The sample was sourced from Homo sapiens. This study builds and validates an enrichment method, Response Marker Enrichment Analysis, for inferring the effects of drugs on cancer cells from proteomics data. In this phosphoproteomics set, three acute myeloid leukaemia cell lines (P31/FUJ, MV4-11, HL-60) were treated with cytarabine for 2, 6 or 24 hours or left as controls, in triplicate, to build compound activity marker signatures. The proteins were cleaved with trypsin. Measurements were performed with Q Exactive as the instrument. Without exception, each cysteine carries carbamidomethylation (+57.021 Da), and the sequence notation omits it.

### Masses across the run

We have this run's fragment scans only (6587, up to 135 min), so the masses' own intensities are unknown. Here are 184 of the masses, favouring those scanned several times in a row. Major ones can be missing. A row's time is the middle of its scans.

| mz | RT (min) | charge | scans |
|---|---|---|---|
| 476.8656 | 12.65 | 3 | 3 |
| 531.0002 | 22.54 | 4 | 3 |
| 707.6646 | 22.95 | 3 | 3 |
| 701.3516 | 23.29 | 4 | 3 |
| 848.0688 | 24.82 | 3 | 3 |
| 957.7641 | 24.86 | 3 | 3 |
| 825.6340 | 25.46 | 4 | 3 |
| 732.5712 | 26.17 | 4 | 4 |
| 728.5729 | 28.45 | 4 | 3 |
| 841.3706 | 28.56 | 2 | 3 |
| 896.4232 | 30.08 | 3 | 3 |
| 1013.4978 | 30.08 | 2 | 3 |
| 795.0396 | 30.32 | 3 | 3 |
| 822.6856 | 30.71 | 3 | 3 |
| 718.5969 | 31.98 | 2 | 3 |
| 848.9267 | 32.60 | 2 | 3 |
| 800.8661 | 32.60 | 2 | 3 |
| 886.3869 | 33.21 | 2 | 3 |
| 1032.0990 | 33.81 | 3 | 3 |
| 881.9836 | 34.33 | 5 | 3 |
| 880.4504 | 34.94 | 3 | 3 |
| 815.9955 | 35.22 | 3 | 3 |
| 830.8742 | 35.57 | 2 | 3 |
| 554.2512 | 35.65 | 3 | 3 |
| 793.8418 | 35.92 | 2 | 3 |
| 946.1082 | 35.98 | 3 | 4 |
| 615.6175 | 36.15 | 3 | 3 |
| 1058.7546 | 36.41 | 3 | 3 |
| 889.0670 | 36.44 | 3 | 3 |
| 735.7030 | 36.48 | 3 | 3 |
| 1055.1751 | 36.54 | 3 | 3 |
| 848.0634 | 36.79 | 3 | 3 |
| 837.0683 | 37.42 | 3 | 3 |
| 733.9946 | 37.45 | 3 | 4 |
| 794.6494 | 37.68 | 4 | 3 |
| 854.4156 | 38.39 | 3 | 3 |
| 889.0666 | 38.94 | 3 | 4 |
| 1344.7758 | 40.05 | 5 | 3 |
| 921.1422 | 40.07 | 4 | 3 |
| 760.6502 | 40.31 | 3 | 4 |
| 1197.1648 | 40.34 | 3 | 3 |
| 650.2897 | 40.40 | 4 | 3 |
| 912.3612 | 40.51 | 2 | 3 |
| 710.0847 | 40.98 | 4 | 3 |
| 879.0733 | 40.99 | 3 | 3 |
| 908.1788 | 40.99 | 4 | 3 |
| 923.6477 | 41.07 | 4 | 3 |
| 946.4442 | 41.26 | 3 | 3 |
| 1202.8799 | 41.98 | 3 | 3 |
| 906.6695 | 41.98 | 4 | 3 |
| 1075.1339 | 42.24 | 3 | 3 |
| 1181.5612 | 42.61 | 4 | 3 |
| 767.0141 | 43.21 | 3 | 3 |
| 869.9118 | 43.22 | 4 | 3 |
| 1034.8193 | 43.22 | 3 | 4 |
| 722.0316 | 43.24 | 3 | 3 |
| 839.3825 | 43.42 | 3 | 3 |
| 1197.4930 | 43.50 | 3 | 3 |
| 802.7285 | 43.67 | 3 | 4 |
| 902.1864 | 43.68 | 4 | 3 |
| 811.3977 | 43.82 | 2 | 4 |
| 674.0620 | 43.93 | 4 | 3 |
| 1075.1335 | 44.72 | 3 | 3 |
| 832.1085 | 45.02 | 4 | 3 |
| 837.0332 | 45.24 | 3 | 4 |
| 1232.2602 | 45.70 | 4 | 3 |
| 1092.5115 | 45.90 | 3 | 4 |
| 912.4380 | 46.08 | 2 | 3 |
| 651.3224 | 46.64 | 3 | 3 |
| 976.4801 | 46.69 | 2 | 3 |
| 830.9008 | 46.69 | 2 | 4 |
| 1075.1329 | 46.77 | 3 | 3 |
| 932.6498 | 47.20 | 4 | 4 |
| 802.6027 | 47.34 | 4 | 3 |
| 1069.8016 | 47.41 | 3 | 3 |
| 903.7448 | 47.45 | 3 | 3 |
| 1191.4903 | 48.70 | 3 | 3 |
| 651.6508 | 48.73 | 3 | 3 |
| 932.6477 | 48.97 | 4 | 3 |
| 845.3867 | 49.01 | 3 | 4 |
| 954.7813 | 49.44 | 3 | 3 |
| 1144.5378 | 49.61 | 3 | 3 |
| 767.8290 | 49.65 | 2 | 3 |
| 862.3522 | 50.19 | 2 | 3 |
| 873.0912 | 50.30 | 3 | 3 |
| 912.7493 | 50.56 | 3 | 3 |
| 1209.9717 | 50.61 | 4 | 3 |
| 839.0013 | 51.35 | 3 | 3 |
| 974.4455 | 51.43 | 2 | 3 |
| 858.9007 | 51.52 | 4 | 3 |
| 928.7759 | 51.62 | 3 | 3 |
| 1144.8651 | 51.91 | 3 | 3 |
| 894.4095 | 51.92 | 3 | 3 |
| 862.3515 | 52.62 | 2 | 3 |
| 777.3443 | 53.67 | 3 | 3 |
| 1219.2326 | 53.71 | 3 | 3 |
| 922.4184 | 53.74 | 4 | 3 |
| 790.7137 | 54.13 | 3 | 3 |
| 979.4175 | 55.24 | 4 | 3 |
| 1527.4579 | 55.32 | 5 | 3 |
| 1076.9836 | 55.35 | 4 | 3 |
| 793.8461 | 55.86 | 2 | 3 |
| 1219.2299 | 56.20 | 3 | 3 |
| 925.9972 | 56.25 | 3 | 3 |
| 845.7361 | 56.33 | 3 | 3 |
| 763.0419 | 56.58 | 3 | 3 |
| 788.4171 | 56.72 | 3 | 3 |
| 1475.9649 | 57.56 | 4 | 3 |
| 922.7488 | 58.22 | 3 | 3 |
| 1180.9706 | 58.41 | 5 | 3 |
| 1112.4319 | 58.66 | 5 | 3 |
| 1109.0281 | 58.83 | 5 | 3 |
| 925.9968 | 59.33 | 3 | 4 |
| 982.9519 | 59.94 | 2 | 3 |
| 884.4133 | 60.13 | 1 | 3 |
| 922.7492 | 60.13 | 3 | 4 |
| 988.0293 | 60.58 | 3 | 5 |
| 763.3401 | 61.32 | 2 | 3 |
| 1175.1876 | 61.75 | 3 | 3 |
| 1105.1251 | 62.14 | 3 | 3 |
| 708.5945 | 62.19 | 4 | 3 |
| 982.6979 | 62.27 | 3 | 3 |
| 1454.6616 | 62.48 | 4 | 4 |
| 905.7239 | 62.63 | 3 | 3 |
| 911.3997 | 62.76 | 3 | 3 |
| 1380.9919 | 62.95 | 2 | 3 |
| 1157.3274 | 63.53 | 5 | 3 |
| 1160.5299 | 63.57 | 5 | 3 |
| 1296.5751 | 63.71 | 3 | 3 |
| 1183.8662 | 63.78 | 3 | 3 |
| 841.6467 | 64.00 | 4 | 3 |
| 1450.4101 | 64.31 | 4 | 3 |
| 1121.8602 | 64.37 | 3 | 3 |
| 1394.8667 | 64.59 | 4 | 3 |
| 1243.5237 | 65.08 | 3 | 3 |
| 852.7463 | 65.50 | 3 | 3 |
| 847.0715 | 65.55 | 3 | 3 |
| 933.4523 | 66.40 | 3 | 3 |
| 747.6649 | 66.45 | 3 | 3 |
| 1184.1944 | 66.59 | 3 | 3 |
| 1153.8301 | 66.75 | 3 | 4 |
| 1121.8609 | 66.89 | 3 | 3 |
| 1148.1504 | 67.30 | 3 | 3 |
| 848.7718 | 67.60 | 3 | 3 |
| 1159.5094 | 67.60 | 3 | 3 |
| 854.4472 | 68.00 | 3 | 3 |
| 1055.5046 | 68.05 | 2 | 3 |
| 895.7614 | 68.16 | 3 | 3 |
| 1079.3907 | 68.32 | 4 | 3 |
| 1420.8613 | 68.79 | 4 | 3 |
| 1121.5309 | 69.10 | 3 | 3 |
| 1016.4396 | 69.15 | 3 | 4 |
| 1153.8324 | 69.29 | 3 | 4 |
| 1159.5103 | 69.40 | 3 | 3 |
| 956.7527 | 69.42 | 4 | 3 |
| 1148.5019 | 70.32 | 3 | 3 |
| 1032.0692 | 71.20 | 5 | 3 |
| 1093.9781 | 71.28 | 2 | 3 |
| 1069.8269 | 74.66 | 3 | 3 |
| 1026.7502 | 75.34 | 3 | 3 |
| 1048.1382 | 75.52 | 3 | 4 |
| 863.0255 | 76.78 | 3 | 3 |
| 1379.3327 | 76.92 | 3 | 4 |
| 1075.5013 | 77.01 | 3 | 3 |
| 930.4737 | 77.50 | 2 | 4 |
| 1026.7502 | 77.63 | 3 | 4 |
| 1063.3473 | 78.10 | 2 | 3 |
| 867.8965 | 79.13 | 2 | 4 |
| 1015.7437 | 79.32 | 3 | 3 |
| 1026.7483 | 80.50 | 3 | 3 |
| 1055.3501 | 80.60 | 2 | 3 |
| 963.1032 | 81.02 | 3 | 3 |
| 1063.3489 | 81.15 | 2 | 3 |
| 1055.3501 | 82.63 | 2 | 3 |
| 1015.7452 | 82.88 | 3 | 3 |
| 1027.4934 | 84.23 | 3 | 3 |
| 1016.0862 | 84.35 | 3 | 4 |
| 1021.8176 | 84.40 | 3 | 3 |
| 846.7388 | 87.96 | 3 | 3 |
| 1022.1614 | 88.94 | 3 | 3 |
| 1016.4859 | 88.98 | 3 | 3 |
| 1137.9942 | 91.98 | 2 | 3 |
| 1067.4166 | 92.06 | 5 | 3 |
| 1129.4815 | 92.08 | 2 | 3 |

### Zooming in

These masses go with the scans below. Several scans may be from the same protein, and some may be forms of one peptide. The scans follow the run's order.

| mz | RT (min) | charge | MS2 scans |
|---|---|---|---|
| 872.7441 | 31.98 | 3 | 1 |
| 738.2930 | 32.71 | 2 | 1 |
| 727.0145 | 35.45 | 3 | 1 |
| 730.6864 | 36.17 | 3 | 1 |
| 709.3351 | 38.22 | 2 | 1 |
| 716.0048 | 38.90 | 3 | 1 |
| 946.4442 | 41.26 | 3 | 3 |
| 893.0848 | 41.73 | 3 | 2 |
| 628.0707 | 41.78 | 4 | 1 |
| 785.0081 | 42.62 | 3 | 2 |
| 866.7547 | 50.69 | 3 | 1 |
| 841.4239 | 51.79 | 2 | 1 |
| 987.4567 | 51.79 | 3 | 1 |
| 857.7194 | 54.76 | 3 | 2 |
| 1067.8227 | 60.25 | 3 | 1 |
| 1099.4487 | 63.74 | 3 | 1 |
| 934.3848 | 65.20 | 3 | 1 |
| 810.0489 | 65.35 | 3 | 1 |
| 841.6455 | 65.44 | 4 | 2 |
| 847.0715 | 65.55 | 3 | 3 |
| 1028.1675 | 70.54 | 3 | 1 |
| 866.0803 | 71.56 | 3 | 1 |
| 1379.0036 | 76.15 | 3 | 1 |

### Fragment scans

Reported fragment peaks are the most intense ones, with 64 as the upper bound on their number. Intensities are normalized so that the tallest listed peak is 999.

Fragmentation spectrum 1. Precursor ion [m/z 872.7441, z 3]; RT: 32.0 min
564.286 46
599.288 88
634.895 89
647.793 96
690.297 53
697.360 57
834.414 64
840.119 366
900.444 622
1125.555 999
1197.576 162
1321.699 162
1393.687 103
Assignments: 690.297 -> y6, 900.444 -> y8 +PL, 1125.555 -> y10 +PQ, 1321.699 -> y12 +PV, 1197.576 -> b10-H3PO4, 599.288 -> b10-H3PO4^2+, 1393.687 -> b12-H3PO4, 697.360 -> b12-H3PO4^2+
Top candidate: RVS(ph)EVEEEKEPVPQPLPSDDTR
Confidence: tentative
Protein: U4/U6.U5 tri-snRNP-associated protein 1 (SART1, O43290), if the peptide is right

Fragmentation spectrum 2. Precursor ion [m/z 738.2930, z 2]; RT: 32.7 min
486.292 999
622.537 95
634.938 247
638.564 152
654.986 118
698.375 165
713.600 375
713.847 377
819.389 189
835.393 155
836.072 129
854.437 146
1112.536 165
Assignments: 486.292 -> y4, 698.375 -> y6 +PD, 854.437 -> y8-H3PO4
Top candidate: SCFESS(ph)PDPELK
Confidence: tentative
Other candidates: SCFES(ph)SPDPELK [speculative]
Positional isomers that this scan does not fully resolve.
Protein: Serine/arginine repetitive matrix protein 2 (SRRM2, Q9UQ35)

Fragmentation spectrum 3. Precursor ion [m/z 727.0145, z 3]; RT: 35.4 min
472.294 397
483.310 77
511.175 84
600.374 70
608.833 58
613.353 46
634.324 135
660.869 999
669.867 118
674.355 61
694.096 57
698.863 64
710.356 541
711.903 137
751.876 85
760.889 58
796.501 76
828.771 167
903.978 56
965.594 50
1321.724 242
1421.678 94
Assignments: 472.294 -> y4, 600.374 -> y5 +K, 796.501 -> y7 +PV, 660.869 -> y13-H3PO4^2+, 751.876 -> y14-NH3^2+
Top candidate: EQSSDLTPSGDVS(ph)PVKPLSR
Confidence: tentative
Other candidates: EQSSDLTPS(ph)GDVSPVKPLSR [speculative]
Positional isomers that this scan does not fully resolve.
Protein: Microprocessor complex subunit DGCR8 (DGCR8, Q8WYQ5), if the peptide is right

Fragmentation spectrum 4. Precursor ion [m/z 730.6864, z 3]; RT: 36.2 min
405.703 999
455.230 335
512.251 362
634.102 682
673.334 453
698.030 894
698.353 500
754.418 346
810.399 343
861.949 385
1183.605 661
Assignments: 673.334 -> b6, 810.399 -> b7 +H, 405.703 -> b7^2+, 455.230 -> b8^2+ +V, 512.251 -> b9^2+ +N, 754.418 -> y7-H3PO4, 1183.605 -> y11-H3PO4, 698.030 -> p-H3PO4^3+
Top candidate: RPGQSFHVNSEVNSVLS(ph)PR
Confidence: fair
Other candidates: RPGQSFHVNSEVNS(ph)VLSPR [speculative]
Positional isomers that this scan does not fully resolve.
Protein: Pumilio homolog 1 (PUM1, Q14671)

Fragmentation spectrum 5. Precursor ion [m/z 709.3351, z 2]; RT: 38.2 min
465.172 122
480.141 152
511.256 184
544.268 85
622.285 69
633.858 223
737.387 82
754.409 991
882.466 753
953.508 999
Assignments: 465.172 -> y4, 754.409 -> b7, 882.466 -> b8 +Q, 953.508 -> b9 +A, 622.285 -> y12-H2O^2+, 737.387 -> b7-NH3
Top candidate: RKPPAM(ox)GQAPPAT(ph)
Confidence: fair
Protein: Serine/threonine-protein kinase tousled-like 2 (TLK2, Q86UE8), if the peptide is right

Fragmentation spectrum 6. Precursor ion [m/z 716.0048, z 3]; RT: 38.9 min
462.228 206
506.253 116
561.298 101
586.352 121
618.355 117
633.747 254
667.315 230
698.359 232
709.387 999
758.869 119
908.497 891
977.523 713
Assignments: 462.228 -> y4, 561.298 -> y5 +V, 698.359 -> y6 +H, 908.497 -> y8 +PL, 977.523 -> y9-H3PO4, 709.387 -> y13-H3PO4^2+
Top candidate: SEWLDPSQKS(ph)PLHVGETR
Confidence: good
Protein: Transcription intermediary factor 1-alpha (TRIM24, O15164)

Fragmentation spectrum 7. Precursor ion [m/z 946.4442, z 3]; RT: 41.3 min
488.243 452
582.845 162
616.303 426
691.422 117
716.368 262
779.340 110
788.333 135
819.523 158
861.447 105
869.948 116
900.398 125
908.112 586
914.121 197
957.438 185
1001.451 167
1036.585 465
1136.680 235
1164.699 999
Assignments: 488.243 -> y4, 716.368 -> y6 +VE, 819.523 -> b8, 1164.699 -> b11 +PTF, 582.845 -> b11^2+, 869.948 -> b16^2+, 900.398 -> y8-H3PO4, 1001.451 -> y9-H3PO4, 788.333 -> y14-H3PO4^2+, 861.447 -> b16-NH3^2+
Top candidate: KLGPGRPLPTFPTSECTS(ph)DVEPDTR
Confidence: fair
Other candidates: KLGPGRPLPTFPTSECT(ph)SDVEPDTR [speculative]
Positional isomers that this scan does not fully resolve.
Protein: ATP-dependent RNA helicase DDX54 (DDX54, Q8TDD1)

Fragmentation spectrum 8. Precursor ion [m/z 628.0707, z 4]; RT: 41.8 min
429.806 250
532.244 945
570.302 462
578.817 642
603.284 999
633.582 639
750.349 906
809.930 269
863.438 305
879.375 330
Assignments: 532.244 -> y5, 603.284 -> y6 +A, 750.349 -> y7 +F, 863.438 -> y8 +I
Top candidate: GVTIPYRPKPSSS(ph)PVIFAGGQDR
Confidence: speculative
Other candidates: GVTIPYRPKPS(ph)SSPVIFAGGQDR [speculative]; GVTIPY(ph)RPKPSSSPVIFAGGQDR [speculative]; GVTIPYRPKPSS(ph)SPVIFAGGQDR [speculative]
Positional isomers that this scan does not fully resolve.
Protein: Poly(rC)-binding protein 2 (PCBP2, Q15366), if the peptide is right

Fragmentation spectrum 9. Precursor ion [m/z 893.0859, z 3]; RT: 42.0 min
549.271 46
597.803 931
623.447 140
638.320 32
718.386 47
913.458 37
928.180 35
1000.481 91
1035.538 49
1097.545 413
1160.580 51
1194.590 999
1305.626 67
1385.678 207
Assignments: 913.458 -> y7, 1000.481 -> y8 +S, 1097.545 -> y9 +P, 549.271 -> y9^2+, 1194.590 -> y10 +P, 597.803 -> y10^2+, 718.386 -> b7, 1305.626 -> y11-NH3, 1160.580 -> b13-H3PO4, 1385.678 -> b15-H3PO4
Top candidate: LGHPEALSAGTGS(ph)PQPPSFTYAQQR
Confidence: tentative
Other candidates: LGHPEALS(ph)AGTGSPQPPSFTYAQQR [speculative]; LGHPEALSAGT(ph)GSPQPPSFTYAQQR [speculative]
Positional isomers that this scan does not fully resolve.
Protein: Zyxin (ZYX, Q15942)

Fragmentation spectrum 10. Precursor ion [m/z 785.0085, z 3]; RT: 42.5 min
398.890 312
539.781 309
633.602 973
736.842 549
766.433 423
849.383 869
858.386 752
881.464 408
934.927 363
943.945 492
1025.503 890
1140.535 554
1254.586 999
Assignments: 766.433 -> y6, 881.464 -> y7 +D, 1025.503 -> y9 +GS, 1140.535 -> y10 +D, 1254.586 -> y11 +N, 736.842 -> y13^2+ +AF, 858.386 -> y15^2+ +QD, 849.383 -> y15-H2O^2+, 934.927 -> y17-NH3^2+
Top candidate: SNS(ph)VGIQDAFNDGSDSTFQKR
Confidence: tentative
Other candidates: S(ph)NSVGIQDAFNDGSDSTFQKR [speculative]
Positional isomers that this scan does not fully resolve.
Protein: AT-rich interactive domain-containing protein 1A (ARID1A, O14497)

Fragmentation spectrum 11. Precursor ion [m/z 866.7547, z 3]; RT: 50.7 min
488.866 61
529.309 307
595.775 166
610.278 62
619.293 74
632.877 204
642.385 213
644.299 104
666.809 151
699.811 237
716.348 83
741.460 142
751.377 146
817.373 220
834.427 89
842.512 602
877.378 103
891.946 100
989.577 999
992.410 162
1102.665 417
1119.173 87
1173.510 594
Assignments: 529.309 -> y4, 642.385 -> y5 +L, 741.460 -> y6 +V, 842.512 -> y7 +T, 989.577 -> y8 +F, 1102.665 -> y9 +L, 817.373 -> b7, 1173.510 -> b11-H3PO4, 699.811 -> b13-H3PO4^2+
Top candidate: KIEEAMDGSET(ph)PQLFTVLPEKR
Confidence: tentative
Other candidates: KIEEAMDGS(ph)ETPQLFTVLPEKR [speculative]
Positional isomers that this scan does not fully resolve.
Protein: Splicing factor 3B subunit 2 (SF3B2, Q13435)

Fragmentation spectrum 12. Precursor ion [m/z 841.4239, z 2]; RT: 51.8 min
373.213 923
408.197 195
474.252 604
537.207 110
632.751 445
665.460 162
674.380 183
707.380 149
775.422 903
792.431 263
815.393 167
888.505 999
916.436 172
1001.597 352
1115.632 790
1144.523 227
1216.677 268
Assignments: 373.213 -> y3 +PEK, 474.252 -> y4 +T, 674.380 -> y6 +TV, 775.422 -> y7 +T, 888.505 -> y8 +I, 1001.597 -> y9 +L, 1115.632 -> y10 +N, 1216.677 -> y11 +T, 707.380 -> y13-H3PO4^2+, 792.431 -> p-H3PO4^2+
Top candidate: GIS(ph)QTNLITTVTPEK
Confidence: firm
Protein: Isoform 2 of Band 4.1-like protein 3 (EPB41L3, Q9Y2J2-2) (or a close relative)

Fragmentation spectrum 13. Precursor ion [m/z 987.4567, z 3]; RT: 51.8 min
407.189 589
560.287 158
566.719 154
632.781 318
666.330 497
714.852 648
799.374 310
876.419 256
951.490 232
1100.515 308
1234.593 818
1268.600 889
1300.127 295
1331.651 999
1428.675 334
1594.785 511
Assignments: 951.490 -> y9, 1234.593 -> y12 +PAD, 1331.651 -> y13 +P, 666.330 -> y13^2+, 1428.675 -> y14 +P, 714.852 -> y14^2+, 799.374 -> b8, 1100.515 -> b11 +PGF, 1268.600 -> b13 +PA, 1594.785 -> y16-H3PO4, 407.189 -> int(PPPD)
Top candidate: HSPAPPPDPGFPAPS(ph)PPPADSPSEGFSLK
Confidence: good
Protein: Rho guanine nucleotide exchange factor 18 (ARHGEF18, Q6ZSZ5)

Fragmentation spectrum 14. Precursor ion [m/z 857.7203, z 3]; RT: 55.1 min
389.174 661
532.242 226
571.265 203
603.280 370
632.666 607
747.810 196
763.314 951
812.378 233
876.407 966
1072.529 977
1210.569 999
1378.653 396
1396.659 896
Assignments: 532.242 -> y5, 603.280 -> y6 +A, 763.314 -> y7 +C, 876.407 -> y8 +I, 1072.529 -> y10 +PV, 747.810 -> y14^2+, 571.265 -> y11-H3PO4^2+, 1396.659 -> y14-H3PO4
Top candidate: VM(ox)TIPYQPMPASS(ph)PVICAGGQDR
Confidence: good
Other candidates: VM(ox)TIPYQPMPAS(ph)SPVICAGGQDR [speculative]
Positional isomers that this scan does not fully resolve.
Protein: Poly(rC)-binding protein 1 (PCBP1, Q15365)

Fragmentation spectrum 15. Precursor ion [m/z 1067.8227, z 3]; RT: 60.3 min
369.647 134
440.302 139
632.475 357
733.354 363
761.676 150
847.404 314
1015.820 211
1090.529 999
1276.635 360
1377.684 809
Assignments: 733.354 -> y6, 847.404 -> y7 +N, 1090.529 -> y10 +GSV, 1276.635 -> y12 +SV, 1377.684 -> y13 +T
Top candidate: TEQGGAHFS(ph)VSSLAEGSVTSVGSVNPAENFR
Confidence: speculative
Other candidates: TEQGGAHFSVS(ph)SLAEGSVTSVGSVNPAENFR [speculative]; TEQGGAHFSVSS(ph)LAEGSVTSVGSVNPAENFR [speculative]; T(ph)EQGGAHFSVSSLAEGSVTSVGSVNPAENFR [speculative]
Positional isomers that this scan does not fully resolve.
Protein: X-ray repair cross-complementing protein 5 (XRCC5, P13010), if the peptide is right

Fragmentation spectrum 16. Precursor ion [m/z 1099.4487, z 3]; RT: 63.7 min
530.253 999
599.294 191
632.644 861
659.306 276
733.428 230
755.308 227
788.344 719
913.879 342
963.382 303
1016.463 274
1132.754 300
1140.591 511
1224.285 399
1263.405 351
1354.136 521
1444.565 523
Assignments: 530.253 -> y4, 659.306 -> y5 +E, 788.344 -> y6 +E, 1016.463 -> y8 +EV, 913.879 -> y15-H3PO4^2+
Top candidate: YQDEVFGGFVTEPQEES(ph)EEEVEEPEER
Confidence: tentative
Protein: Ras GTPase-activating protein-binding protein 1 (G3BP1, Q13283), if the peptide is right

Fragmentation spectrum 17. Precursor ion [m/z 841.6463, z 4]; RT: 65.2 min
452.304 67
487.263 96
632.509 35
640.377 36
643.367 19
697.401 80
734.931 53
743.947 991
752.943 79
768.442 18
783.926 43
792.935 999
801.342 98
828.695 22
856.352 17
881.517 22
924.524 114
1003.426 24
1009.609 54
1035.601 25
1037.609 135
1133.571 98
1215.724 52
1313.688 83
Assignments: 487.263 -> y5, 856.352 -> y8 +STT(ph), 1003.426 -> y9 +F, 640.377 -> b6, 697.401 -> b7 +G, 924.524 -> b9 +VQ, 1037.609 -> b10 +L, 783.926 -> b15^2+, 1009.609 -> a10
Top candidate: RVVLGDGVQLPPGDYSTT(ph)PGGTLFSTT(ph)PGGTR
Confidence: speculative
Other candidates: RVVLGDGVQLPPGDYS(ph)TTPGGTLFSTT(ph)PGGTR [speculative]; RVVLGDGVQLPPGDYST(ph)TPGGTLFSTT(ph)PGGTR [speculative]; RVVLGDGVQLPPGDYSTTPGGT(ph)LFSTT(ph)PGGTR [speculative]
Positional isomers that this scan does not fully resolve.
Protein: Eukaryotic translation initiation factor 4E-binding protein 1 (EIF4EBP1, Q13541), if the peptide is right

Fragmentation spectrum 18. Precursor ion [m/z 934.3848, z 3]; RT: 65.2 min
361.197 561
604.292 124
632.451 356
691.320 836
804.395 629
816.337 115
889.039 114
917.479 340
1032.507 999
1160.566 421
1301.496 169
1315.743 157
Assignments: 361.197 -> y2 +WR, 604.292 -> y4 +QD, 691.320 -> y5 +S, 804.395 -> y6 +L, 917.479 -> y7 +L, 1032.507 -> y8 +D, 1160.566 -> y9 +Q, 816.337 -> b7
Top candidate: KEEENADS(ph)DDEGELQDLLSQDWR
Confidence: good
Protein: Zinc finger protein 830 (ZNF830, Q96NB3)

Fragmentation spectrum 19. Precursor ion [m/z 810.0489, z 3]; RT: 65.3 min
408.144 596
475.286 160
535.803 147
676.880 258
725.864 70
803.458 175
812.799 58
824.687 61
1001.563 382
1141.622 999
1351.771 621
Assignments: 475.286 -> y5, 803.458 -> y8 +NTL, 1001.563 -> y10 +PT, 408.144 -> b3 +DYE, 535.803 -> y11-H3PO4^2+, 1141.622 -> y12-H3PO4, 1351.771 -> y14-H3PO4
Top candidate: DYEIESQNPLAS(ph)PTNTLLGSAK
Confidence: good
Protein: FMR1-interacting protein NUFIP2 (NUFIP2, Q7Z417)

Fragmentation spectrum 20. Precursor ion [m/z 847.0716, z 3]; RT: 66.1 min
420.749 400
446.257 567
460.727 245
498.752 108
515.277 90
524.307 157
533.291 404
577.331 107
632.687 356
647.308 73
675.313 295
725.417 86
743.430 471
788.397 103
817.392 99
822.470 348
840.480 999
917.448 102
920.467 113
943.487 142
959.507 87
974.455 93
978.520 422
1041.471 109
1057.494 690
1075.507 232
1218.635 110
Assignments: 446.257 -> y4, 533.291 -> y5 +S, 743.430 -> y7 +PL, 840.480 -> y8 +P, 420.749 -> y8^2+, 675.313 -> b6, 788.397 -> b7 +L, 917.448 -> b8 +E, 974.455 -> b9 +G, 1075.507 -> b10 +T, 515.277 -> y5-H2O, 725.417 -> y7-H2O, 822.470 -> y8-H2O, 577.331 -> b6-H3PO4, 1057.494 -> b10-H2O
Top candidate: TPS(ph)PLVLEGTIEQSS(ph)PPLSPTTK
Confidence: tentative
Other candidates: T(ph)PSPLVLEGTIEQSS(ph)PPLSPTTK [speculative]; TPS(ph)PLVLEGTIEQS(ph)SPPLSPTTK [speculative]; T(ph)PSPLVLEGTIEQS(ph)SPPLSPTTK [speculative]
Positional isomers that this scan does not fully resolve.
Protein: Lymphocyte-specific protein 1 (LSP1, P33241)

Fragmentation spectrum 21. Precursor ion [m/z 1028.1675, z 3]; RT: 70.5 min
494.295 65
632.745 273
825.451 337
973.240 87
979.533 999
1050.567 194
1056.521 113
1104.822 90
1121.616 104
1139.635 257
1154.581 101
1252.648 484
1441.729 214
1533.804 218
Assignments: 979.533 -> y9, 1050.567 -> y10 +A, 1121.616 -> y11 +A, 1252.648 -> y12 +M, 1533.804 -> y15 +PAL
Top candidate: SKS(ph)LS(ph)PSLLGYQQPALMAAPLSLADAHR
Confidence: speculative
Other candidates: SKSLS(ph)PS(ph)LLGYQQPALMAAPLSLADAHR [speculative]; S(ph)KSLS(ph)PSLLGYQQPALMAAPLSLADAHR [speculative]; SKSLS(ph)PSLLGY(ph)QQPALMAAPLSLADAHR [speculative]
Positional isomers that this scan does not fully resolve.
Protein: Nuclear factor of activated T-cells, cytoplasmic 2 (NFATC2, Q13469), if the peptide is right

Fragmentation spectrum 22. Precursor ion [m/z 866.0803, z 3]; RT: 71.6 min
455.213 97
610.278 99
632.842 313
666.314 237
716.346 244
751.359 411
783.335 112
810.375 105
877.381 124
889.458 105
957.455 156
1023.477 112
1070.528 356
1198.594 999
Assignments: 455.213 -> b4, 810.375 -> b7 +FAH, 1070.528 -> b9 +FI, 1198.594 -> b10 +Q
Top candidate: (pyro)-QTELFAHFIQPAAQKT(ph)PTS(ph)PLK
Confidence: tentative
Other candidates: (pyro)-QTELFAHFIQPAAQKTPT(ph)S(ph)PLK [speculative]; (pyro)-QTELFAHFIQPAAQKT(ph)PT(ph)SPLK [speculative]
Positional isomers that this scan does not fully resolve.
Protein: SWI/SNF-related matrix-associated actin-dependent regulator of chromatin subfamily A member 5 (SMARCA5, O60264), if the peptide is right

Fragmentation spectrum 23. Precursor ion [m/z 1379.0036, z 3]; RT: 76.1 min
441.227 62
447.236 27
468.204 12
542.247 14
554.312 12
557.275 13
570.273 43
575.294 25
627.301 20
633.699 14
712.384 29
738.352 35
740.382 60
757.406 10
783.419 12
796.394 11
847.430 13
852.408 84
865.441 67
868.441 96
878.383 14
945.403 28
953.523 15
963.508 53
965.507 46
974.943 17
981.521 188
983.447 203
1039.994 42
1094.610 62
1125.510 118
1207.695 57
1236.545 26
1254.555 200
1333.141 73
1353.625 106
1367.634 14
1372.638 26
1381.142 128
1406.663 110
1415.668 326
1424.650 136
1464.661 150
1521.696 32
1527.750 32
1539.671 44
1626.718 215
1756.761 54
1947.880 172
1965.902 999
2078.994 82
Assignments: 447.236 -> y3 +HYK, 575.294 -> y4 +Q, 738.352 -> y5 +Y, 852.408 -> y6 +N, 1125.510 -> y8 +CL, 1254.555 -> y9 +E, 1353.625 -> y10 +V, 1424.650 -> y11 +A, 1539.671 -> y12 +D, 1626.718 -> y13 +S, 878.383 -> y14^2+ +E, 1965.902 -> y16 +PL, 983.447 -> y16^2+, 2078.994 -> y17 +L, 1039.994 -> y17^2+, 1464.661 -> y25^2+, 1094.610 -> b10, 1207.695 -> b11 +L, 1236.545 -> y9-H2O, 1406.663 -> y11-H2O, 1521.696 -> y12-H2O, 1947.880 -> y16-H2O, 974.943 -> y16-NH3^2+, 1415.668 -> y25-H3PO4^2+, 542.247 -> int(PLESD), 570.273 -> int(PTLEE), 627.301 -> int(PTLEEG)
Top candidate: IIPTLEEGLQLPS(ph)PTATSQLPLESDAVECLNYQHYK
Confidence: tentative
Other candidates: IIPTLEEGLQLPSPTATS(ph)QLPLESDAVECLNYQHYK [speculative]; IIPTLEEGLQLPSPTAT(ph)SQLPLESDAVECLNYQHYK [speculative]; IIPTLEEGLQLPSPT(ph)ATSQLPLESDAVECLNYQHYK [speculative]
Positional isomers that this scan does not fully resolve.
Protein: Heterogeneous nuclear ribonucleoprotein K (HNRNPK, P61978)

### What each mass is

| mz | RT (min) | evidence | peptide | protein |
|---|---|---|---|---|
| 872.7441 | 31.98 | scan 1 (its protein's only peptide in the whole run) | RVS(ph)EVEEEKEPVPQPLPSDDTR (uncertain) | SART1, if the peptide is right (rests on one peptide) |
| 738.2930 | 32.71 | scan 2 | SCFESS(ph)PDPELK (site uncertain) | SRRM2 |
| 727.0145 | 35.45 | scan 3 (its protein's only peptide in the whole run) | EQSSDLTPSGDVS(ph)PVKPLSR (uncertain) | DGCR8, if the peptide is right (rests on one peptide) |
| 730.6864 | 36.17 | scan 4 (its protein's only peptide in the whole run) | RPGQSFHVNSEVNSVLS(ph)PR (site uncertain) | PUM1 (rests on one peptide) |
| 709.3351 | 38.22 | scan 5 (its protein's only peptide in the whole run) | RKPPAM(ox)GQAPPAT(ph) (uncertain) | TLK2, if the peptide is right (rests on one peptide) |
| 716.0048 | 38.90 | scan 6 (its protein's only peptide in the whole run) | SEWLDPSQKS(ph)PLHVGETR | TRIM24 (rests on one peptide) |
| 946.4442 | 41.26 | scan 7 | KLGPGRPLPTFPTSECTS(ph)DVEPDTR (site uncertain) | DDX54 |
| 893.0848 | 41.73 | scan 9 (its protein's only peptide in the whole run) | LGHPEALSAGTGS(ph)PQPPSFTYAQQR (site uncertain) | ZYX (rests on one peptide) |
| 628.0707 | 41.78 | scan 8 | GVTIPYRPKPSSS(ph)PVIFAGGQDR (only a guess) | PCBP2, if the peptide is right |
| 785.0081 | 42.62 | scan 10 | SNS(ph)VGIQDAFNDGSDSTFQKR (site uncertain) | ARID1A |
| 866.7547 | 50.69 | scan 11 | KIEEAMDGSET(ph)PQLFTVLPEKR (site uncertain) | SF3B2 |
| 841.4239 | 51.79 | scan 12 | GIS(ph)QTNLITTVTPEK | EPB41L3 (or a close relative) |
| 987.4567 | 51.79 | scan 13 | HSPAPPPDPGFPAPS(ph)PPPADSPSEGFSLK | ARHGEF18 |
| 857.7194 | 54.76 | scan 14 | VM(ox)TIPYQPMPASS(ph)PVICAGGQDR (site uncertain) | PCBP1 |
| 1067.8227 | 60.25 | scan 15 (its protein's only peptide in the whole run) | TEQGGAHFS(ph)VSSLAEGSVTSVGSVNPAENFR (only a guess) | XRCC5, if the peptide is right (rests on one peptide) |
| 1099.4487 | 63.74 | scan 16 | YQDEVFGGFVTEPQEES(ph)EEEVEEPEER (uncertain) | G3BP1, if the peptide is right |
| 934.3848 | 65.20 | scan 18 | KEEENADS(ph)DDEGELQDLLSQDWR | ZNF830 |
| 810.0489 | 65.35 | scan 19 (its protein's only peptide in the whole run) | DYEIESQNPLAS(ph)PTNTLLGSAK | NUFIP2 (rests on one peptide) |
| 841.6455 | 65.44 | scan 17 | RVVLGDGVQLPPGDYSTT(ph)PGGTLFSTT(ph)PGGTR (only a guess) | EIF4EBP1, if the peptide is right |
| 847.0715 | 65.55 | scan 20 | TPS(ph)PLVLEGTIEQSS(ph)PPLSPTTK (site uncertain) | LSP1 |
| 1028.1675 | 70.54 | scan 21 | SKS(ph)LS(ph)PSLLGYQQPALMAAPLSLADAHR (only a guess) | NFATC2, if the peptide is right |
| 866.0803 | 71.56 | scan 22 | (pyro)-QTELFAHFIQPAAQKT(ph)PTS(ph)PLK (only a guess) | SMARCA5, if the peptide is right |
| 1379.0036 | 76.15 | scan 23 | IIPTLEEGLQLPS(ph)PTATSQLPLESDAVECLNYQHYK (site uncertain) | HNRNPK |